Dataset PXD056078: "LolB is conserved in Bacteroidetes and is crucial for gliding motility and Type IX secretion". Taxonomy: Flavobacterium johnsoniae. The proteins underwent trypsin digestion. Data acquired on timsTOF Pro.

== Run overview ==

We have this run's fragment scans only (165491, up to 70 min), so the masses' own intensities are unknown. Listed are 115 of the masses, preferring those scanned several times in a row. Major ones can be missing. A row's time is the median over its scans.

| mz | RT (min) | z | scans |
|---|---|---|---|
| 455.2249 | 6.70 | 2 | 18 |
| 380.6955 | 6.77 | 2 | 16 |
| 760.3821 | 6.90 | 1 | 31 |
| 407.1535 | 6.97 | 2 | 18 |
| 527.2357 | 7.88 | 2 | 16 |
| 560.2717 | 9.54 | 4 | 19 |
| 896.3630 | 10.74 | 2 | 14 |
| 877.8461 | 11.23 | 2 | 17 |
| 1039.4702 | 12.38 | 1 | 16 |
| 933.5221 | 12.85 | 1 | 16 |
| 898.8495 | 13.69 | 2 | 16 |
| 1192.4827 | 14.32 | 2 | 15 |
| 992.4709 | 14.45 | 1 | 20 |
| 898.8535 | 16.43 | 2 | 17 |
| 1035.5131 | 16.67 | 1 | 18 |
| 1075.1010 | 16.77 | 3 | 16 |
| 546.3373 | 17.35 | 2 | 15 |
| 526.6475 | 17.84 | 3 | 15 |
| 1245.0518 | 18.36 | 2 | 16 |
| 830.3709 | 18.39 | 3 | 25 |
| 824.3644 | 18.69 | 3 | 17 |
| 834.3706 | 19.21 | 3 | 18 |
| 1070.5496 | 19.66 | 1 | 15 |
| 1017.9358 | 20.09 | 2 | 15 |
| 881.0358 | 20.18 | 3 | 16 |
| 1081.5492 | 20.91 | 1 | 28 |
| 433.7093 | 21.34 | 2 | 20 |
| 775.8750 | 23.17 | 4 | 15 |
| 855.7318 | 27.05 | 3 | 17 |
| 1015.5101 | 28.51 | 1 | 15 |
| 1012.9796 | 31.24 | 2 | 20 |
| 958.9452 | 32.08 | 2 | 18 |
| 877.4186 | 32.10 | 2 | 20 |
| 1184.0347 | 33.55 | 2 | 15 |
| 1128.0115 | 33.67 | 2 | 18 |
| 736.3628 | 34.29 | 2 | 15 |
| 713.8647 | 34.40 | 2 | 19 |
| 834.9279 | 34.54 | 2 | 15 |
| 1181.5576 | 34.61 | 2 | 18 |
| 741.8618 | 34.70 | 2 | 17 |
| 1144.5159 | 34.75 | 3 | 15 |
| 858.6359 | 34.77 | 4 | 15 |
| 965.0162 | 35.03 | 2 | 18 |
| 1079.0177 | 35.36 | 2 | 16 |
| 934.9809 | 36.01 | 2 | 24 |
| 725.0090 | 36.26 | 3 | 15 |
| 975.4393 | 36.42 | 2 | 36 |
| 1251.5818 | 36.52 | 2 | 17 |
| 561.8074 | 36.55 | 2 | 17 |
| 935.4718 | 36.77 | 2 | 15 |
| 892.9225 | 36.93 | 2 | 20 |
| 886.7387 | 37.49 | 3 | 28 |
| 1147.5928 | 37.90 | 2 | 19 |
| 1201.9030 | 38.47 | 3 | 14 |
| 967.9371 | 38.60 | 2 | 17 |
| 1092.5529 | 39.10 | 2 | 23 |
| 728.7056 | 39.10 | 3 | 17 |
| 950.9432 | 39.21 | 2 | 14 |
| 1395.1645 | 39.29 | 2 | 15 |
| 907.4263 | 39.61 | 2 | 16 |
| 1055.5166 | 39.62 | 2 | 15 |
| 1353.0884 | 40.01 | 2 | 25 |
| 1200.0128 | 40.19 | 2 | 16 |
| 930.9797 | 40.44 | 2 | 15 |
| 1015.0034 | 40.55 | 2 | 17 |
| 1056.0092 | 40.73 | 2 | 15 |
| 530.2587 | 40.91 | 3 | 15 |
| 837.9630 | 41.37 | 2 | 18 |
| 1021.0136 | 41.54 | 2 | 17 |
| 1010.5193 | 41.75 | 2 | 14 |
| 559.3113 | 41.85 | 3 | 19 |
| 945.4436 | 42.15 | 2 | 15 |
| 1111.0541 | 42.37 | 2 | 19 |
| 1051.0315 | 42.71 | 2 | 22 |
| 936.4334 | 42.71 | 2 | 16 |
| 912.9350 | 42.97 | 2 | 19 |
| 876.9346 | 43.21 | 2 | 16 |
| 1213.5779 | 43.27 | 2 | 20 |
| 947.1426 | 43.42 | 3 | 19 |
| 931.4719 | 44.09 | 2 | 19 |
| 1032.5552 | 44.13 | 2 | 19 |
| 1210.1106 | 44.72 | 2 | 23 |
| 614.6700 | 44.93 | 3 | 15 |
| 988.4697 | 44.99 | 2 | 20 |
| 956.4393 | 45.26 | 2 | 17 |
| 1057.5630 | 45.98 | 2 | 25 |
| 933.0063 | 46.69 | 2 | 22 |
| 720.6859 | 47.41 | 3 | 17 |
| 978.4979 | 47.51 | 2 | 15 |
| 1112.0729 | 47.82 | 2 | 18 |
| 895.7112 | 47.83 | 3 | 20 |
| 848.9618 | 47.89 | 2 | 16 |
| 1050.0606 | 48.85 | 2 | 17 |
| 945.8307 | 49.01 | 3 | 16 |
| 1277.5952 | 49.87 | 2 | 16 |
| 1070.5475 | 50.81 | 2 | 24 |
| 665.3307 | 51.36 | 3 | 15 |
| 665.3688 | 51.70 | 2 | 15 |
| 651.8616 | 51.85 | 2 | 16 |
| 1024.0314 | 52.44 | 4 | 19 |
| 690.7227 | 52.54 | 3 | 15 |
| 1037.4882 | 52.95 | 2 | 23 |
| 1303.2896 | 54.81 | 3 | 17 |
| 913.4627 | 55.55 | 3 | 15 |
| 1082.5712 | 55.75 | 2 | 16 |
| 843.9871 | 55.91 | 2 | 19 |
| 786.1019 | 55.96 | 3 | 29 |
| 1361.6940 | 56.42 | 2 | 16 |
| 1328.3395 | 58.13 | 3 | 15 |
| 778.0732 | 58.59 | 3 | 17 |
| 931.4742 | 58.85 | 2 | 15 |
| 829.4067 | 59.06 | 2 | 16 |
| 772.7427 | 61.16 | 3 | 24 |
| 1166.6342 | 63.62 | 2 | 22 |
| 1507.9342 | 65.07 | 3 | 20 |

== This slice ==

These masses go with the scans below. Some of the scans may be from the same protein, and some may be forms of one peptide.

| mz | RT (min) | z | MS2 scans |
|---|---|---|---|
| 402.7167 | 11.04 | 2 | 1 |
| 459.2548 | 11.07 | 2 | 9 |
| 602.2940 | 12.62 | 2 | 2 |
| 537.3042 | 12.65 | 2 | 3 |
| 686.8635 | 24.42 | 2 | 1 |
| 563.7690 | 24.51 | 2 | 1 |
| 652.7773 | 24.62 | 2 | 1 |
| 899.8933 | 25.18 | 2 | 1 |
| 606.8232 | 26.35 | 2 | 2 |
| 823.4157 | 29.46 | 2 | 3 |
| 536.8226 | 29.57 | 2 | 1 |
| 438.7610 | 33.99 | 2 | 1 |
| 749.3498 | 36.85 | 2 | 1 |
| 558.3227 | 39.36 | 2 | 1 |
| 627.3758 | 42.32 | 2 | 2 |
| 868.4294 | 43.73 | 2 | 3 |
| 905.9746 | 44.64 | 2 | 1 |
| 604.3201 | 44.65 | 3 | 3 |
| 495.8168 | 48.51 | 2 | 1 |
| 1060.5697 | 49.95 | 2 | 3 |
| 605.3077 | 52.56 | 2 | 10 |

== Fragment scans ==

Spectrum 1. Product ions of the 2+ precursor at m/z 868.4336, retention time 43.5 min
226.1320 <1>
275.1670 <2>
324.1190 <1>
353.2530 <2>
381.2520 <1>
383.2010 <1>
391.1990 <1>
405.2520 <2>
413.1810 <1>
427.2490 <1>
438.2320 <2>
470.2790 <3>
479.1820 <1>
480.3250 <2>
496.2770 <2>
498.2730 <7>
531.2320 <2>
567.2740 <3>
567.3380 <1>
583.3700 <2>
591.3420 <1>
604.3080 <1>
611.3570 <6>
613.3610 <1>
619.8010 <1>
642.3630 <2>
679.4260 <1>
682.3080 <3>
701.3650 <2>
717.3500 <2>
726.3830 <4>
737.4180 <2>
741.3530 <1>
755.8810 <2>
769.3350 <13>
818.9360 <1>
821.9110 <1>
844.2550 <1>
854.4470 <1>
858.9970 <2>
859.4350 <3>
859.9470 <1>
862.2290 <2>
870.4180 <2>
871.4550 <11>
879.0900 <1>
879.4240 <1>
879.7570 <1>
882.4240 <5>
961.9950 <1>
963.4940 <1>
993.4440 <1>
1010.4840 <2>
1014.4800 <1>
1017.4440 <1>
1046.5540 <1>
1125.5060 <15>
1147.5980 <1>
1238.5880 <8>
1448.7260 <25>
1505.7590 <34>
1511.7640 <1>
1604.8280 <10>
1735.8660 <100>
Top hit: MVGPIIDQLSDEYAGK
Posterior probability: 99%
From: Thioredoxin (SAMN05444388_101601, A0A1M5GWM8)
Fragment matches: y3 at 275.1670, internal GPII at 381.2520, y4 at 438.2320, a5 at 470.2790, b5 at 498.2730, y5 at 567.2740, b6 at 611.3570, y11(2+) at 619.8010, y6 at 682.3080, b7 at 726.3830, y7 at 769.3350, b8 at 854.4470, parent-H2O(2+) at 859.4350, y8 at 882.4240, y9-NH3 at 993.4440, y9 at 1010.4840, y10 at 1125.5060, y11 at 1238.5880, y13 at 1448.7260, y14 at 1505.7590, y15 at 1604.8280, parent at 1735.8660

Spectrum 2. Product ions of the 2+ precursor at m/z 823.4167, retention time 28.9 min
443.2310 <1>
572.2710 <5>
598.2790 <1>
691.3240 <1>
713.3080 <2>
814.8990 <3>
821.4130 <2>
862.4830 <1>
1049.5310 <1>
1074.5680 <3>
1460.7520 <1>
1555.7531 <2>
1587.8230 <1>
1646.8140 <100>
Top hit: NAKEEPDNVVFIDR
Posterior probability: 90%
From: ATPase-like protein (Fjoh_0136, A5FNQ3)
Fragment matches: b4 at 443.2310, b5 at 572.2710, parent-NH3(2+) at 814.8990, y7 at 862.4830, y9 at 1074.5680, y12 at 1460.7520

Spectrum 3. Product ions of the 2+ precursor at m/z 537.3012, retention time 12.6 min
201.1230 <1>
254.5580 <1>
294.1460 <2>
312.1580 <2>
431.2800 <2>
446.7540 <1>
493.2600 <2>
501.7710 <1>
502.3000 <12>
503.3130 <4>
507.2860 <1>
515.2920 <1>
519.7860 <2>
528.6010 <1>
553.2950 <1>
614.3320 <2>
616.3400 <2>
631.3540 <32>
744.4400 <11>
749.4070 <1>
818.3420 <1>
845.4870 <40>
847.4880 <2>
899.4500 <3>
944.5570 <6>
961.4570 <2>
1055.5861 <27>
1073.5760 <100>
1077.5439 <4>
Top hit: EVTLEAQKR
Posterior probability: 99%
From: ATPase-like protein (Fjoh_0136, A5FNQ3)
Fragment matches: a2 at 201.1230, b3-H2O at 312.1580, y5-NH3 at 614.3320, y5 at 631.3540, y6 at 744.4400, y7 at 845.4870, y8 at 944.5570

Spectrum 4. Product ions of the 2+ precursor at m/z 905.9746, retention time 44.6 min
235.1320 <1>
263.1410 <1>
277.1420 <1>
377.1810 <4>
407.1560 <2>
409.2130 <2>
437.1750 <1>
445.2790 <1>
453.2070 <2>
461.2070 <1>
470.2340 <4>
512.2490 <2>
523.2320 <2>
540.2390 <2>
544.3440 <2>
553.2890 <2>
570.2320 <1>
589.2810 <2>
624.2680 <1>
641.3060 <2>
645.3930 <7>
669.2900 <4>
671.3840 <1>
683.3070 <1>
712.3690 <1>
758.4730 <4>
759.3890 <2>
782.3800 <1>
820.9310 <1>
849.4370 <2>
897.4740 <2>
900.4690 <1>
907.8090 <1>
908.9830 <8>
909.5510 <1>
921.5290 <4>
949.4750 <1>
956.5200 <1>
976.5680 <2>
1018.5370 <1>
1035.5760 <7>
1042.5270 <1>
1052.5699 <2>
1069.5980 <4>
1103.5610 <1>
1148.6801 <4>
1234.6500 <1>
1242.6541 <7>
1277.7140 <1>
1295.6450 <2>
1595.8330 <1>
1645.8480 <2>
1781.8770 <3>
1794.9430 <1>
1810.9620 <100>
Top hit: LGNNAVTTK[+57.0215]LFWDKF
Posterior probability: 40%
Lower-ranked matches: anything else [60%]
From: RagB/SusD domain protein (Fjoh_0404, A5FMX2), if the peptide is right
Fragment matches: y3 at 409.2130, b5-NH3 at 453.2070, b5 at 470.2340, b13(2+) at 759.3890, y13(2+) at 820.9310, y14(2+) at 849.4370, parent-NH3(2+) at 897.4740, b9 at 956.5200, b10-NH3 at 1052.5699, b10 at 1069.5980, y9 at 1242.6541, b14 at 1645.8480, parent at 1810.9620

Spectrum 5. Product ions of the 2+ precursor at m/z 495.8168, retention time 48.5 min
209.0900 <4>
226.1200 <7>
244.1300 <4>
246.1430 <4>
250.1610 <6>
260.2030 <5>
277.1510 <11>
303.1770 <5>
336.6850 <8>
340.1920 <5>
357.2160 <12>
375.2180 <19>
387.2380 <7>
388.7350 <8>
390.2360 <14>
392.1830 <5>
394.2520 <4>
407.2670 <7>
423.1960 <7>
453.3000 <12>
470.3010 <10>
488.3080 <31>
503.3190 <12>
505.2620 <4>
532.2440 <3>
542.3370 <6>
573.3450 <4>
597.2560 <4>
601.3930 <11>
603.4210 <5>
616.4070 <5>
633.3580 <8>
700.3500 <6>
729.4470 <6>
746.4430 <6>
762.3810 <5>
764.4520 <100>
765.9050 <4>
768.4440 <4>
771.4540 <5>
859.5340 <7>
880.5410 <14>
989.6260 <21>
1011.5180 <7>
Top hit: ILYILDKI
Posterior probability: 99%
From: ATPase-like protein (Fjoh_0136, A5FNQ3)
Fragment matches: internal DK at 244.1300, y3-H2O at 357.2160, y3 at 375.2180, b3 at 390.2360, y4-H2O at 470.3010, y4 at 488.3080, b4 at 503.3190, internal YILD at 505.2620, y5 at 601.3930, b5 at 616.4070, y6-H2O at 746.4430, y6 at 764.4520, b7 at 859.5340

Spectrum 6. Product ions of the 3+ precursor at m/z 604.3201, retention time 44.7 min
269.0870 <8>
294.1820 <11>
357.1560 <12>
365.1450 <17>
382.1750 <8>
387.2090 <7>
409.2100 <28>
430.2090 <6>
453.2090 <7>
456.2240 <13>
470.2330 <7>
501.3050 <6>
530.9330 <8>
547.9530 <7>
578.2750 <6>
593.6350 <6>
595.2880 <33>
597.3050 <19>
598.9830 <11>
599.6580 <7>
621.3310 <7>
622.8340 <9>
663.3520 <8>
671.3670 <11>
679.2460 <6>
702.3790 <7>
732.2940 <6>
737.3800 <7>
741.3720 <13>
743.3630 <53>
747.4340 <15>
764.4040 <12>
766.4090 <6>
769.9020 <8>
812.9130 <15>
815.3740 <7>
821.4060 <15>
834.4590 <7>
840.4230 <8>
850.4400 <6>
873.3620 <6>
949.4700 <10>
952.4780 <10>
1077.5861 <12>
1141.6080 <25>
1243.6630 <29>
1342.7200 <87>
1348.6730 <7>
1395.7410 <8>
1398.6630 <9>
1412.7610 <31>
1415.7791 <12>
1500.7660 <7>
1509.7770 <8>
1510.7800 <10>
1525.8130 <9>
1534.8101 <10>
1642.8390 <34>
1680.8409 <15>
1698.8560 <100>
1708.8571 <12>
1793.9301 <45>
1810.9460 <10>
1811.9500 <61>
Top hit: LGNNAVTTK[+57.0215]LFWDKF
Posterior probability: 35%
Lower-ranked matches: anything else [65%]
From: RagB/SusD domain protein (Fjoh_0404, A5FMX2), if the peptide is right
Fragment matches: y2 at 294.1820, b4-NH3 at 382.1750, y3 at 409.2100, internal WDK at 430.2090, b5-NH3 at 453.2090, b5 at 470.2330, internal TTK[+57.0215]L at 501.3050, y4 at 595.2880, y10(2+) at 671.3670, y14-H2O(2+) at 840.4230, y8 at 1141.6080, y11-NH3 at 1395.7410, y11 at 1412.7610, b13-NH3 at 1500.7660, y12-NH3 at 1509.7770, y12-NH3 13C at 1510.7800, y14-NH3 at 1680.8409, parent at 1810.9460

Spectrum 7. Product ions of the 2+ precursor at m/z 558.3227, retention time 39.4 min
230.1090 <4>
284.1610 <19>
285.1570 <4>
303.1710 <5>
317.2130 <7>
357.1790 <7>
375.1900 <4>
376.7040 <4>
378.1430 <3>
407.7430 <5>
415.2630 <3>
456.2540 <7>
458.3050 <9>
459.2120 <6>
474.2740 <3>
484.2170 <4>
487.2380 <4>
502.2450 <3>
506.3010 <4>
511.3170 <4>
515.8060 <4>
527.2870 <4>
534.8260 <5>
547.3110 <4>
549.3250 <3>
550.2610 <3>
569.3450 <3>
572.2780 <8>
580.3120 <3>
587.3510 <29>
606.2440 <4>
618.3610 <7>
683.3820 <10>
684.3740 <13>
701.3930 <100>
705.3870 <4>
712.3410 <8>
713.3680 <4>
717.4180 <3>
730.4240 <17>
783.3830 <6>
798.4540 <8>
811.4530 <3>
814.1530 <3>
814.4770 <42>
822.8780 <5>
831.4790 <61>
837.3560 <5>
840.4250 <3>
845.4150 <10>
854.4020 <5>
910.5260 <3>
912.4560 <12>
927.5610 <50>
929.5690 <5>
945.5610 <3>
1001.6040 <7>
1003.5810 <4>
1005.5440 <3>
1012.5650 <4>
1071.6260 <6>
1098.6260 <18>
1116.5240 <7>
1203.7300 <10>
Top hit: STLINELVAR
Posterior probability: 99%
From: ATPase-like protein (Fjoh_0136, A5FNQ3)
Fragment matches: b3-H2O at 284.1610, internal INE at 357.1790, y7(2+) at 407.7430, y4 at 458.3050, y5-H2O at 569.3450, y5 at 587.3510, y6-H2O at 683.3820, y6 at 701.3930, y7 at 814.4770, y8-NH3 at 910.5260, y8 at 927.5610

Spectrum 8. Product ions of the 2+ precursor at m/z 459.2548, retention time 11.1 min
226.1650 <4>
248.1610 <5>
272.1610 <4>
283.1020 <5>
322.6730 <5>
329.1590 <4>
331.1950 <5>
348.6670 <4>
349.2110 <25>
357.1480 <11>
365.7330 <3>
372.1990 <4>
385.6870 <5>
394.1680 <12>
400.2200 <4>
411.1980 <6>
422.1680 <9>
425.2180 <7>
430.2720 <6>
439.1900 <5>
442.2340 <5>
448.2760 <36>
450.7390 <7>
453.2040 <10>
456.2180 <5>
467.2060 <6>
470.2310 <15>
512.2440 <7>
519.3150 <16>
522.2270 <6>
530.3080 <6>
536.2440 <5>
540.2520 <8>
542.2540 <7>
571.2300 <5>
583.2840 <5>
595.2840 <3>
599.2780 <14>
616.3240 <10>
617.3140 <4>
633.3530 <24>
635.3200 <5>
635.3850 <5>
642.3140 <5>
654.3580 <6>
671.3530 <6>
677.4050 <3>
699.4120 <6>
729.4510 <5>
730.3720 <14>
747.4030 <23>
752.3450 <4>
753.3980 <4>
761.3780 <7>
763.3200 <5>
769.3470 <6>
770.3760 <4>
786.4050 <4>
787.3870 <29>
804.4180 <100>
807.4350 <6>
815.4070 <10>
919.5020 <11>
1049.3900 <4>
Top hit: LGNNAVTTK
Posterior probability: 99%
From: RagB/SusD domain protein (Fjoh_0404, A5FMX2)
Fragment matches: y2 at 248.1610, internal AVT at 272.1610, y3-H2O at 331.1950, y3 at 349.2110, y4-H2O at 430.2720, y4 at 448.2760, parent-NH3(2+) at 450.7390, b5-NH3 at 453.2040, b5 at 470.2310, y5 at 519.3150, y6-NH3 at 616.3240, y6 at 633.3530, y7-NH3 at 730.3720, y7 at 747.4030, b8-H2O at 753.3980, y8-H2O at 786.4050, y8-NH3 at 787.3870, y8 at 804.4180

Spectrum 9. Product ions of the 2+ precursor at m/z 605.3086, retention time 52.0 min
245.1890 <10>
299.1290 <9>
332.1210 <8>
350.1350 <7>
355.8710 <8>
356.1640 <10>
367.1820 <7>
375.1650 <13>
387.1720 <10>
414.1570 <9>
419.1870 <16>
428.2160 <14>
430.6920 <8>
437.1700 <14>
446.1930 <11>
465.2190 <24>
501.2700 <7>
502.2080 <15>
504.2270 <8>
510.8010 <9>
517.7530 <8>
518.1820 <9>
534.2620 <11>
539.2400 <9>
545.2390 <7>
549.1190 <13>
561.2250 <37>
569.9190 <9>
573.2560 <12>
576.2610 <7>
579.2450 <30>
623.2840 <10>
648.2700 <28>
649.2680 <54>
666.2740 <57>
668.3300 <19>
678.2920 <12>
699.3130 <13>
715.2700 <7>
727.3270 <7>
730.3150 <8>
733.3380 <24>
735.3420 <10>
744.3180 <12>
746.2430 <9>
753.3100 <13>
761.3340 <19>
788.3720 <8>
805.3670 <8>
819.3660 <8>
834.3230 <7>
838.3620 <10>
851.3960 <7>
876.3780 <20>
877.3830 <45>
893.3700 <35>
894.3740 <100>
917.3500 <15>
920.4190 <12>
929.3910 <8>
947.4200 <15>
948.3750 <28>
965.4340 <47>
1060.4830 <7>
Top hit: QTYADSLDALL
Posterior probability: 90%
From: Thioredoxin (SAMN05444388_101601, A0A1M5GWM8)
Fragment matches: y2 at 245.1890, internal YAD at 350.1350, b3-H2O at 375.1650, internal YADS at 437.1700, b5-H2O at 561.2250, b5 at 579.2450, b6-H2O at 648.2700, b6 at 666.2740, b7-H2O at 761.3340, b8-H2O at 876.3780, b8 at 894.3740, b9-H2O at 947.4200, b9 at 965.4340, b10-H2O at 1060.4830

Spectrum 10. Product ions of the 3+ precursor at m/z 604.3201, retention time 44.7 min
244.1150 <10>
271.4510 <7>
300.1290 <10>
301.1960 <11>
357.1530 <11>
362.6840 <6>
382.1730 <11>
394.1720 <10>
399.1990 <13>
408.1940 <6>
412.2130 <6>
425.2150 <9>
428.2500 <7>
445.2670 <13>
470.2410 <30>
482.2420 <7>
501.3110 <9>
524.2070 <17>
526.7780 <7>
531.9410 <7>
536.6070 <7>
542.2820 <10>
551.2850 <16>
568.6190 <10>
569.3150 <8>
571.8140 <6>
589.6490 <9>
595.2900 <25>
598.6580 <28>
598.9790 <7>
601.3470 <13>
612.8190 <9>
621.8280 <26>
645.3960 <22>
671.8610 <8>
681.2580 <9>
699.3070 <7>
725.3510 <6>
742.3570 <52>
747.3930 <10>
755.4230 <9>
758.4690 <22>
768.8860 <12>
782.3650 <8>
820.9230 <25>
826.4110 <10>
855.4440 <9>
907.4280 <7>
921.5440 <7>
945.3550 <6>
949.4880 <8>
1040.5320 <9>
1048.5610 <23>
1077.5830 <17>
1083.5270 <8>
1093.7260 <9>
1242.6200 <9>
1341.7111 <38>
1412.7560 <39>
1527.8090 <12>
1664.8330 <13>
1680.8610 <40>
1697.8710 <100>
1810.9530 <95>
Relative to scan 8, the neutral mass is about 893.44 Da heavier. Shared peaks include that scan's b5. Shifted by that mass: scan 8's y4 to 1341.7111 (y10 here), y5 to 1412.7560 (y11 here), y8 to 1697.8710 (y14 here).
Top hit: LGNNAVTTK[+57.0215]LFWDKF
Posterior probability: 70%
Lower-ranked matches: anything else [30%]
From: RagB/SusD domain protein (Fjoh_0404, A5FMX2), if the peptide is right
Fragment matches: internal NNA at 300.1290, internal GNNA at 357.1530, b4-NH3 at 382.1730, b4 at 399.1990, b5 at 470.2410, b6-H2O at 551.2850, b6 at 569.3150, y4 at 595.2900, y9-H2O(2+) at 612.8190, y9(2+) at 621.8280, y5 at 742.3570, y13(2+) at 820.9230, y6 at 855.4440, y10 at 1341.7111, y11 at 1412.7560, y14-NH3 at 1680.8610, y14 at 1697.8710, parent at 1810.9530

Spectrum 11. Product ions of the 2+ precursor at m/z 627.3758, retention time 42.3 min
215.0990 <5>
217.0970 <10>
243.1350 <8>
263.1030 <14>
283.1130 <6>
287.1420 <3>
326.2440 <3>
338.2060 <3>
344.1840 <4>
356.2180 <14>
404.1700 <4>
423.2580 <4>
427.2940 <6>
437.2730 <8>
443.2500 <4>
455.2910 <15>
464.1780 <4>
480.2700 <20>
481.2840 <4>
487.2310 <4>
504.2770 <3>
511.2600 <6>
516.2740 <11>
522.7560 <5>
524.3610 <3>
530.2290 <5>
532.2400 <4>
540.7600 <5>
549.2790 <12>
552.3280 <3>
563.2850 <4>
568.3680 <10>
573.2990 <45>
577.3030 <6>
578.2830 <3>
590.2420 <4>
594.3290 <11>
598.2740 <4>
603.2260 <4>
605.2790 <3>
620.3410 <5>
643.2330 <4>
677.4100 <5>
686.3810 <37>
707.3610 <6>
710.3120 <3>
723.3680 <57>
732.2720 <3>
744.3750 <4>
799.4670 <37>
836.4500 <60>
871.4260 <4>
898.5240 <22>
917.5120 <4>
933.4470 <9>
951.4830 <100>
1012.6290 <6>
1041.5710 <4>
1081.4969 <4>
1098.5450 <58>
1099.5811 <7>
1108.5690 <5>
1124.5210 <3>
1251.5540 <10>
Top hit: EIIVLLGGPGTGK
Posterior probability: 99%
From: ATPase-like protein (Fjoh_0136, A5FNQ3)
Fragment matches: b2 at 243.1350, internal IIV at 326.2440, b3-H2O at 338.2060, b3 at 356.2180, a4 at 427.2940, b4-H2O at 437.2730, b4 at 455.2910, y6 at 516.2740, b5 at 568.3680, y7 at 573.2990, y8 at 686.3810, y9 at 799.4670, y10 at 898.5240
Probable co-eluting peptide: GVFDLENGYLK, charge 2, m/z 627.82; its peaks: y3 at 423.2580, y6 at 723.3680, y7 at 836.4500, y8 at 951.4830, y9 at 1098.5450

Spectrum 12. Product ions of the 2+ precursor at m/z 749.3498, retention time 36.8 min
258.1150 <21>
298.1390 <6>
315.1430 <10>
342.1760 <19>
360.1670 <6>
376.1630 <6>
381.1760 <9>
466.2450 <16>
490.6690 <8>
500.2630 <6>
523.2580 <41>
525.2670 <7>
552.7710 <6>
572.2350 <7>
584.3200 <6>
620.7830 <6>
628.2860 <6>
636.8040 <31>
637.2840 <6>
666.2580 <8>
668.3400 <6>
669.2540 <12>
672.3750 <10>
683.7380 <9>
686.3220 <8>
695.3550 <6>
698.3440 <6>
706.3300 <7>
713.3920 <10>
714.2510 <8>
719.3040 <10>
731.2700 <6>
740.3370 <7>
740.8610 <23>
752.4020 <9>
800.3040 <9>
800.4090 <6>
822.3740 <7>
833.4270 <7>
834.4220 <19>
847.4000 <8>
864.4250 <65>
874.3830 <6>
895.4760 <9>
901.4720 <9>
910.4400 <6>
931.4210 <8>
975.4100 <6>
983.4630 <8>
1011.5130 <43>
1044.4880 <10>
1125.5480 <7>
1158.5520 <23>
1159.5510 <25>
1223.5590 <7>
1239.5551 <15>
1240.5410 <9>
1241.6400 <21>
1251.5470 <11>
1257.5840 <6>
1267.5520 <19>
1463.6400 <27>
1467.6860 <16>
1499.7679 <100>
Top hit: AWDNFNNLGQYR
Posterior probability: 99%
From: Uncharacterized protein (Fjoh_1153, A5FKT6)
Fragment matches: internal NNL at 342.1760, internal NFN at 376.1630, y3 at 466.2450, y4 at 523.2580, y10(2+) at 620.7830, b6-NH3 at 731.2700, parent-H2O(2+) at 740.3370, y7-NH3 at 847.4000, y7 at 864.4250, y8 at 1011.5130, y9 at 1125.5480, y10-NH3 at 1223.5590

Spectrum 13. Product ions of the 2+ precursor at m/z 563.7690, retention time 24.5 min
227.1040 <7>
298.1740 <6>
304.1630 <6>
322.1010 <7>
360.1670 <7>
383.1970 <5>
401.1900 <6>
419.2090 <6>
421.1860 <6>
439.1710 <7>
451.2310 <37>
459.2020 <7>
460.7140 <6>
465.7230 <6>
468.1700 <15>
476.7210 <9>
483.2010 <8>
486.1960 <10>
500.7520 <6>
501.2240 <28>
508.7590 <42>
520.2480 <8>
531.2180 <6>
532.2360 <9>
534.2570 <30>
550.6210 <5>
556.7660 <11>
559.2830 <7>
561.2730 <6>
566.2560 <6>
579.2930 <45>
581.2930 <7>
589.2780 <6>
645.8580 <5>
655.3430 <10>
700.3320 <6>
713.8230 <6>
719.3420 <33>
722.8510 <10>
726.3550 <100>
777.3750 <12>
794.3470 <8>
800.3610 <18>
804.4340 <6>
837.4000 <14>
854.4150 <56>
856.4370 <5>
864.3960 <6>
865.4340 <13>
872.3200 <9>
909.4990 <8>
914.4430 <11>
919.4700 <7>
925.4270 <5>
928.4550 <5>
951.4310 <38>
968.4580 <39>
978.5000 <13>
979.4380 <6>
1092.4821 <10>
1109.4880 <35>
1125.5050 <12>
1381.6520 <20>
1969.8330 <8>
Top hit: SANQFQFER
Posterior probability: 99%
From: Uncharacterized protein (Fjoh_1153, A5FKT6)
Fragment matches: y2 at 304.1630, y3 at 451.2310, y8(2+) at 520.2480, b5-NH3 at 531.2180, y4-H2O at 561.2730, y4 at 579.2930, y5 at 726.3550, y6-NH3 at 837.4000, y6 at 854.4150, y7-NH3 at 951.4310, y7 at 968.4580

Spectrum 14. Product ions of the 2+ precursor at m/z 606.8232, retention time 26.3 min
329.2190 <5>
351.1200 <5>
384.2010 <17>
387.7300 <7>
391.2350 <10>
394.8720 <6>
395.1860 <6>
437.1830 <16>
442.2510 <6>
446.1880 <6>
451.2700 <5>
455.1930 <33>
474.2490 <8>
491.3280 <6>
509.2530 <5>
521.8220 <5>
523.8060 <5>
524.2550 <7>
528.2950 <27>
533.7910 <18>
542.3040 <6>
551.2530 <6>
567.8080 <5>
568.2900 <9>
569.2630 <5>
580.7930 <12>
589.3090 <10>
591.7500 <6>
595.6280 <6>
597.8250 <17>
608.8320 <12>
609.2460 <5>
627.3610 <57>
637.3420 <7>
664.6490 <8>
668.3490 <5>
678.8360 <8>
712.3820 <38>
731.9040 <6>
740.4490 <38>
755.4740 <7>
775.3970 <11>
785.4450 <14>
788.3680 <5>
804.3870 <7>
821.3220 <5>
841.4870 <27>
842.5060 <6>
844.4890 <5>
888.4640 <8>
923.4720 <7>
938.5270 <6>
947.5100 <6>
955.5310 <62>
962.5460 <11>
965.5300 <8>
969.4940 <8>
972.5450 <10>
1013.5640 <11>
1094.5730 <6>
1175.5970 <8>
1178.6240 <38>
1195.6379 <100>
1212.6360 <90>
Top hit: EQNTIVHFPK
Posterior probability: 99%
From: Uncharacterized protein (Fjoh_1153, A5FKT6)
Fragment matches: internal VHF at 384.2010, y3 at 391.2350, internal TIVH at 451.2700, b4-H2O at 455.1930, y4 at 528.2950, y9-NH3(2+) at 533.7910, y9(2+) at 542.3040, b5-NH3 at 569.2630, parent-H2O(2+) at 597.8250, y5 at 627.3610, y6 at 740.4490, b7-H2O at 804.3870, y7 at 841.4870, y8-NH3 at 938.5270, y8 at 955.5310, b8 at 969.4940, parent at 1212.6360

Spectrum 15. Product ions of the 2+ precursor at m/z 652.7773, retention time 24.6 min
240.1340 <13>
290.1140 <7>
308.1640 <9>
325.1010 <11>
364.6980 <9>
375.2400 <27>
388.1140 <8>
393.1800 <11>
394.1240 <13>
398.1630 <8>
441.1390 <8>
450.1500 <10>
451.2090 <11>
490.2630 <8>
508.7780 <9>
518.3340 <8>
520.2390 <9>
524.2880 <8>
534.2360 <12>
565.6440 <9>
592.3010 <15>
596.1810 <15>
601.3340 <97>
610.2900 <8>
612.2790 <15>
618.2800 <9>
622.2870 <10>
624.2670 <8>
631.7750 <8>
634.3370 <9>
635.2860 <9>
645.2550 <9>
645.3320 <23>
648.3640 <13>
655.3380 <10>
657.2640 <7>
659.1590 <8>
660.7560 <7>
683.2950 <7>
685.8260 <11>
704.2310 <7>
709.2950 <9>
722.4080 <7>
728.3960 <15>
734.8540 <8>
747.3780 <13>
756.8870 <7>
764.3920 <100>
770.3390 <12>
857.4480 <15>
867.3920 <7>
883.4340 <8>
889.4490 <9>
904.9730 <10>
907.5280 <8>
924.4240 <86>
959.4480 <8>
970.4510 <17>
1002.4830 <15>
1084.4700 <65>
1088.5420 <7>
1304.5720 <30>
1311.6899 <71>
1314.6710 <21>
Top hit: GYC[+57.0215]C[+57.0215]YPEISR
Posterior probability: 99%
From: ATPase-like protein (Fjoh_0136, A5FNQ3)
Fragment matches: y3 at 375.2400, y5 at 601.3340, y9(2+) at 624.2670, b5 at 704.2310, y6-NH3 at 747.3780, y6 at 764.3920, y7 at 924.4240, y8 at 1084.4700

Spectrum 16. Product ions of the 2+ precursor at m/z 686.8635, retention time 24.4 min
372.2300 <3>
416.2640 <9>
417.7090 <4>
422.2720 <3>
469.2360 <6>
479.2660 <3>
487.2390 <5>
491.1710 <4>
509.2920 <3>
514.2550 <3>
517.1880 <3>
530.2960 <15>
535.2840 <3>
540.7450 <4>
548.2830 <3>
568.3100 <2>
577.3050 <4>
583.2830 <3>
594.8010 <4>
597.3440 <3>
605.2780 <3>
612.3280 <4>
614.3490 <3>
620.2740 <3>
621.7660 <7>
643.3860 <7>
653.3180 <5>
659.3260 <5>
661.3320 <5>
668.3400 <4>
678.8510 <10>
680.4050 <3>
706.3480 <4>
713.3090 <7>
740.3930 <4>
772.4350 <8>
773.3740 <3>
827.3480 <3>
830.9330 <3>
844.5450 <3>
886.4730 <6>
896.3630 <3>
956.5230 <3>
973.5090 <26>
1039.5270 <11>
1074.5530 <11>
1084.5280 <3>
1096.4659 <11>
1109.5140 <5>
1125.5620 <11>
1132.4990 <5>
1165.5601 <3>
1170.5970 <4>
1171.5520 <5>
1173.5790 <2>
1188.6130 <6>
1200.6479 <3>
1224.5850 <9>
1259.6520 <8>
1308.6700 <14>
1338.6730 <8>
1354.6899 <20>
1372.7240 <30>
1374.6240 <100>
Top hit: LANTSNELNQIR
Posterior probability: 99%
From: Uncharacterized protein (Fjoh_1153, A5FKT6)
Fragment matches: y3 at 416.2640, b5-H2O at 469.2360, y4 at 530.2960, b6-H2O at 583.2830, y10(2+) at 594.8010, y5 at 643.3860, b7-NH3 at 713.3090, y6 at 772.4350, y7 at 886.4730, y8 at 973.5090, y9 at 1074.5530, y10-H2O at 1170.5970, y10-NH3 at 1171.5520, y10 at 1188.6130, y11 at 1259.6520, parent at 1372.7240

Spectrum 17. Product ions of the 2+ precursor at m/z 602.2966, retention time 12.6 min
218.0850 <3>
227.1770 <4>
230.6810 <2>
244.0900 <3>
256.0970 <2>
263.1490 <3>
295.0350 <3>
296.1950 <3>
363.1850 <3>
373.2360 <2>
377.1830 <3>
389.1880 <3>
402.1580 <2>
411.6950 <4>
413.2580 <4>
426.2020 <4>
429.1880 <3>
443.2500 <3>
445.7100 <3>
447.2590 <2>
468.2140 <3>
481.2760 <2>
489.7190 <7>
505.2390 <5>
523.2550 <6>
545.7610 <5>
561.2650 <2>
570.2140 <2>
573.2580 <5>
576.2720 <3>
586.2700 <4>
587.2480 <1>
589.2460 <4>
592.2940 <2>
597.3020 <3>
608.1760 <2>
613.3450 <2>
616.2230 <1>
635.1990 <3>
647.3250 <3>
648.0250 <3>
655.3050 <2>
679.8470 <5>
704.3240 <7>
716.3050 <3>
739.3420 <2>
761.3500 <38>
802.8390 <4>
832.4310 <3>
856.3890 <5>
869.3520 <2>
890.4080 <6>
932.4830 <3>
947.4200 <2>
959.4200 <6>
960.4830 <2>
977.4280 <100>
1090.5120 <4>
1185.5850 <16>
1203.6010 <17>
Top hit: IISEGGAAENSR
Posterior probability: 90%
From: Uncharacterized protein (Fjoh_1153, A5FKT6)
Fragment matches: b2 at 227.1770, b3-H2O at 296.1950, b4 at 443.2500, y9(2+) at 445.7100, y4 at 505.2390, y11(2+) at 545.7610, y5 at 576.2720, y7 at 704.3240, y8 at 761.3500, y9 at 890.4080, y10-H2O at 959.4200, y10 at 977.4280, y11 at 1090.5120, parent at 1203.6010

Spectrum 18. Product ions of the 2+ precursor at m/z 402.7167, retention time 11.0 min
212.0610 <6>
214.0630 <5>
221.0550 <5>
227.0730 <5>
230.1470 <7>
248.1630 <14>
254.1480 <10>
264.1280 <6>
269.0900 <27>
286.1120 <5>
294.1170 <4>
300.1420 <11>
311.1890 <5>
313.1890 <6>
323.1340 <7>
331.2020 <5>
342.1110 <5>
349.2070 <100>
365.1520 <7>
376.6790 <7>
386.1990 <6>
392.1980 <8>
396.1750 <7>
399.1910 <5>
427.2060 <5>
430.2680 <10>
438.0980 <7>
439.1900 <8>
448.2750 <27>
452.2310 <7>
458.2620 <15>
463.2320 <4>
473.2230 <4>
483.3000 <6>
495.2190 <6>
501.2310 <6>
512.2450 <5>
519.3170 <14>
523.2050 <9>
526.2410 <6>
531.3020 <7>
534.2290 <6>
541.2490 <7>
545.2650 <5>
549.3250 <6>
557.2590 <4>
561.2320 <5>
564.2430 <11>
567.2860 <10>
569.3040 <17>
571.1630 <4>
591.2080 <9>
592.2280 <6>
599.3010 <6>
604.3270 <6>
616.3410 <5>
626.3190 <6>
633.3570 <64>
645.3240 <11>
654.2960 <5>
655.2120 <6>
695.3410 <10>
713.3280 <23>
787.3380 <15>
Compared with scan 8, the neutral mass is about 113.08 Da lighter. Shared peaks include scan 8's y2, y3, y4, y5 and y6.
Top hit: GNNAVTTK
Posterior probability: 98%
From: RagB/SusD domain protein (Fjoh_0404, A5FMX2)
Fragment matches: y2-H2O at 230.1470, y2 at 248.1630, b3-NH3 at 269.0900, b3 at 286.1120, y3-H2O at 331.2020, y3 at 349.2070, internal NAVT at 386.1990, y4-H2O at 430.2680, b5-NH3 at 439.1900, y4 at 448.2750, y5 at 519.3170, b6 at 557.2590, y6-NH3 at 616.3410, y6 at 633.3570

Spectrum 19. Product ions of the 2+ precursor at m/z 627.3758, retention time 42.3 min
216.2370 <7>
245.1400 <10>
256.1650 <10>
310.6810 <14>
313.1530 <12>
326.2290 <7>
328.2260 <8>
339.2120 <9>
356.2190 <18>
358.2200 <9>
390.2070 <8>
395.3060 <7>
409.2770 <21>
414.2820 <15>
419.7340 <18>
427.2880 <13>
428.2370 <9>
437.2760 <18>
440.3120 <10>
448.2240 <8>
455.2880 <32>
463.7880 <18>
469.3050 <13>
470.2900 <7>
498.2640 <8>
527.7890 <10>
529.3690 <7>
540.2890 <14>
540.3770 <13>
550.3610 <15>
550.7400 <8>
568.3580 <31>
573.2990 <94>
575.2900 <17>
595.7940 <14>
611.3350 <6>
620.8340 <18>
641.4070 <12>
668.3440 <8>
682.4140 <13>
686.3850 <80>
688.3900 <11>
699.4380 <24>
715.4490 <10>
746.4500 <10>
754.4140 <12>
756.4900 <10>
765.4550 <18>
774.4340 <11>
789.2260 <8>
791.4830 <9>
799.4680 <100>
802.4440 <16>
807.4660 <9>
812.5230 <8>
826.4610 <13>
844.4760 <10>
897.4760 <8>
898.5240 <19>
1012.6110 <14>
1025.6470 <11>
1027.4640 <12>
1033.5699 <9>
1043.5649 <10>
Same precursor as scan 11 and at about the same time. Recurring here: scan 11's b3, b4, y7, y8 and y9.
Top hit: EIIVLLGGPGTGK
Posterior probability: 90%
From: ATPase-like protein (Fjoh_0136, A5FNQ3)
Fragment matches: internal GPGT at 313.1530, a3 at 328.2260, b3 at 356.2190, b4-H2O at 437.2760, b4 at 455.2880, y6-H2O at 498.2640, b5-H2O at 550.3610, y7 at 573.2990, y8 at 686.3850, y9 at 799.4680

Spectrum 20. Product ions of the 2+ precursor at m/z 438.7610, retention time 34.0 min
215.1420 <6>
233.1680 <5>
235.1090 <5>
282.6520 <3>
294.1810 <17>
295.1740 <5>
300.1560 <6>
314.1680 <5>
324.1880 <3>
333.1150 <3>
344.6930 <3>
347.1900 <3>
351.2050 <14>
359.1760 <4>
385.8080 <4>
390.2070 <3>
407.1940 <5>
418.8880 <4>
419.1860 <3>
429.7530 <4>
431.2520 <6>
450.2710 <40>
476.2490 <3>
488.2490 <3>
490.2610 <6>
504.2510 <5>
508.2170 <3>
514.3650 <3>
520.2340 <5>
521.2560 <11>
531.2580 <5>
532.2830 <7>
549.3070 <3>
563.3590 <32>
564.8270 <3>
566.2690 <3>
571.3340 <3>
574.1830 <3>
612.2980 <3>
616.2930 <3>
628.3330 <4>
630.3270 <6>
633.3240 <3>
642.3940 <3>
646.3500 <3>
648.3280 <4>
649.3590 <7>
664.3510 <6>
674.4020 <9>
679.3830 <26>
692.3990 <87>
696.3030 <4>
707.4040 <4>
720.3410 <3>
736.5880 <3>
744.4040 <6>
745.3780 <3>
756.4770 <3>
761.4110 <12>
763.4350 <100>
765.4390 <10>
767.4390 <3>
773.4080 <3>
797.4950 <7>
Top hit: LAEIVGFK
Posterior probability: 99%
From: Uncharacterized protein (Fjoh_1153, A5FKT6)
Fragment matches: y2 at 294.1810, b3 at 314.1680, y3 at 351.2050, parent-H2O(2+) at 429.7530, y4 at 450.2710, y5 at 563.3590, y6 at 692.3990, y7 at 763.4350

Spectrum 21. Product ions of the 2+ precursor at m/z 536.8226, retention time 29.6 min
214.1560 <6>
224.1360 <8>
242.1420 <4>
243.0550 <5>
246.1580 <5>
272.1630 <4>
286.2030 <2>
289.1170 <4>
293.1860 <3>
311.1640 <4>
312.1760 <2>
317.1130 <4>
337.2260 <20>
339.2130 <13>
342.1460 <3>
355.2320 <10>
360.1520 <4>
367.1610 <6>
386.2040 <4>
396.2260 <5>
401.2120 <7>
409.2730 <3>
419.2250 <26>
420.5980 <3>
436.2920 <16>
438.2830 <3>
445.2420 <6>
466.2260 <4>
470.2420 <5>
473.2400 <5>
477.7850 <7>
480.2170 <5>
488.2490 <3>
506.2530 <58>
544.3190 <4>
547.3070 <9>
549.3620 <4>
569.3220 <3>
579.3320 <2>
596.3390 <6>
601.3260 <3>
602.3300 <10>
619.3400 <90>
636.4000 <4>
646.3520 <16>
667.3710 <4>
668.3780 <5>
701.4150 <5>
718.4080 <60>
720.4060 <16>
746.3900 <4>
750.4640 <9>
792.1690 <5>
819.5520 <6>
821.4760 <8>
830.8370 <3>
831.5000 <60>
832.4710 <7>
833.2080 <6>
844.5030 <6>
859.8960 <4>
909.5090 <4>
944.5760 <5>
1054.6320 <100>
Top hit: QLLVISNSAK
Posterior probability: 99%
From: Uncharacterized protein (Fjoh_1153, A5FKT6)
Fragment matches: a2 at 214.1560, b2-H2O at 224.1360, b3-H2O at 337.2260, b3 at 355.2320, internal SNSA at 360.1520, y4-H2O at 401.2120, y4 at 419.2250, b4-H2O at 436.2920, y5-H2O at 488.2490, y5 at 506.2530, y6-H2O at 601.3260, y6 at 619.3400, b6-H2O at 636.4000, y7 at 718.4080, y8 at 831.5000, b9-NH3 at 909.5090, y9 at 944.5760

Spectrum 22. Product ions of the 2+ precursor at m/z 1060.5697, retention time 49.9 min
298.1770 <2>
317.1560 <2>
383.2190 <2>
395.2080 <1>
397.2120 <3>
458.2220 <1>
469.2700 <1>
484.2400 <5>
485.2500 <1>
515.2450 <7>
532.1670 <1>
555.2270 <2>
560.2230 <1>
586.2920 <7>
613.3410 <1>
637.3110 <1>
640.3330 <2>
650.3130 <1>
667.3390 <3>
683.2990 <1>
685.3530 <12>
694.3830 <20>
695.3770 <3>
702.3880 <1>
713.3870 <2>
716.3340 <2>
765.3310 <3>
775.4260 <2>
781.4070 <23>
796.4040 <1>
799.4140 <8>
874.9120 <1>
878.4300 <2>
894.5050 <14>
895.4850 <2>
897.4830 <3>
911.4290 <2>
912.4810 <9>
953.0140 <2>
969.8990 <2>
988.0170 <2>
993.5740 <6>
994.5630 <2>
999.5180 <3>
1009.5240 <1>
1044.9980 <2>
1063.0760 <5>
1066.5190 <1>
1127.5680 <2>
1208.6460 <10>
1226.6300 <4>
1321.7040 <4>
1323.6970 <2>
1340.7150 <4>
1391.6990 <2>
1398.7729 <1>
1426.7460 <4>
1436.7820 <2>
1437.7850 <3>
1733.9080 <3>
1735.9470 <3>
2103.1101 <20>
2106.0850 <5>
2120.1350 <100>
Top hit: SLDAQAVNLSQVISPLSYSK
Posterior probability: 99%
From: Uncharacterized protein (Fjoh_1153, A5FKT6)
Fragment matches: internal ISP at 298.1770, y3 at 397.2120, y4 at 484.2400, b5 at 515.2450, b6 at 586.2920, b7-H2O at 667.3390, b7 at 685.3530, y6 at 694.3830, y7 at 781.4070, y8 at 894.5050, b9 at 912.4810, y9 at 993.5740, b10 at 999.5180, b11 at 1127.5680, y11 at 1208.6460, b12 at 1226.6300, b13-H2O at 1321.7040, b14 at 1426.7460, parent at 2120.1350

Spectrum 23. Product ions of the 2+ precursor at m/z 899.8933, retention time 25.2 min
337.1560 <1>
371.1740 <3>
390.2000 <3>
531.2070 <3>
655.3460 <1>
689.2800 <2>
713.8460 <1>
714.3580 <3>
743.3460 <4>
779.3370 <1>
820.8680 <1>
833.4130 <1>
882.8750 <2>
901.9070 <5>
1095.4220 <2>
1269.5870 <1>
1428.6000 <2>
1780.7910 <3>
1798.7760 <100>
Top hit: C[+57.0215]PLC[+57.0215]GTNYENSIENK
Posterior probability: 90%
From: Uncharacterized protein (Fjoh_1153, A5FKT6)
Fragment matches: b3 at 371.1740, y3 at 390.2000, b4 at 531.2070, b6 at 689.2800, y7 at 833.4130, b9 at 1095.4220, y12 at 1428.6000, parent at 1798.7760

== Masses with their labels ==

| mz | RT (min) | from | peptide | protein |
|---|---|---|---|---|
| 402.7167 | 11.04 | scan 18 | GNNAVTTK | RagB/SusD domain protein (A5FMX2) |
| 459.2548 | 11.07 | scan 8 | LGNNAVTTK | RagB/SusD domain protein (A5FMX2) |
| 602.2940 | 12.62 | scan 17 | IISEGGAAENSR | Uncharacterized protein (A5FKT6) |
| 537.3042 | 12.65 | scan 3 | EVTLEAQKR | ATPase-like protein (A5FNQ3) |
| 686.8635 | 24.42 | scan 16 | LANTSNELNQIR | Uncharacterized protein (A5FKT6) |
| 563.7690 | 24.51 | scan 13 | SANQFQFER | Uncharacterized protein (A5FKT6) |
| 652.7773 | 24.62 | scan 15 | GYC[+57.0215]C[+57.0215]YPEISR | ATPase-like protein (A5FNQ3) |
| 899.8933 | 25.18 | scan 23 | C[+57.0215]PLC[+57.0215]GTNYENSIENK | Uncharacterized protein (A5FKT6) |
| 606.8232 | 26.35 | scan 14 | EQNTIVHFPK | Uncharacterized protein (A5FKT6) |
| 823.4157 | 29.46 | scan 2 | NAKEEPDNVVFIDR | ATPase-like protein (A5FNQ3) |
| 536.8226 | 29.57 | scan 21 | QLLVISNSAK | Uncharacterized protein (A5FKT6) |
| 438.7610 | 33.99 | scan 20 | LAEIVGFK | Uncharacterized protein (A5FKT6) |
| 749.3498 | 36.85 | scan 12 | AWDNFNNLGQYR | Uncharacterized protein (A5FKT6) |
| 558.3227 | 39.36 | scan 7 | STLINELVAR | ATPase-like protein (A5FNQ3) |
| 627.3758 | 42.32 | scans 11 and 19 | EIIVLLGGPGTGK | ATPase-like protein (A5FNQ3) |
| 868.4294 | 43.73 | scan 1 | MVGPIIDQLSDEYAGK | Thioredoxin (A0A1M5GWM8) |
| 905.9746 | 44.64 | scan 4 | LGNNAVTTK[+57.0215]LFWDKF (only a guess) | RagB/SusD domain protein (A5FMX2), if the peptide is right |
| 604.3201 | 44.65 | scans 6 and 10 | LGNNAVTTK[+57.0215]LFWDKF (uncertain) | RagB/SusD domain protein (A5FMX2), if the peptide is right |
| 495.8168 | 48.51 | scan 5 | ILYILDKI | ATPase-like protein (A5FNQ3) |
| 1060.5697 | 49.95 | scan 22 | SLDAQAVNLSQVISPLSYSK | Uncharacterized protein (A5FKT6) |
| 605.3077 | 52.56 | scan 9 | QTYADSLDALL | Thioredoxin (A0A1M5GWM8) |

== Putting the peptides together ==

- Scans 1 and 9: 2 peptides of Thioredoxin (SAMN05444388_101601, A0A1M5GWM8). These scans cover residues 35-50 and 95-105 of its 105 residues.
- Scans 2, 3, 5, 7, 11, 15 and 19: 6 peptides of ATPase-like protein (Fjoh_0136, A5FNQ3). These scans cover residues 11-52, 79-92 and 177-184 of its 184 residues.
- Scans 8 and 18: 2 peptides of RagB/SusD domain protein (Fjoh_0404, A5FMX2). These scans cover residues 474-482 of its 488 residues. Scans 4, 6 and 10 may belong here too.
- Scans 12, 13, 14, 16, 17, 20, 21, 22 and 23: 9 peptides of Uncharacterized protein (Fjoh_1153, A5FKT6). These scans cover residues 8-26, 91-100, 109-116, 150-161, 294-308, 336-347 and 435-466 of its 566 residues.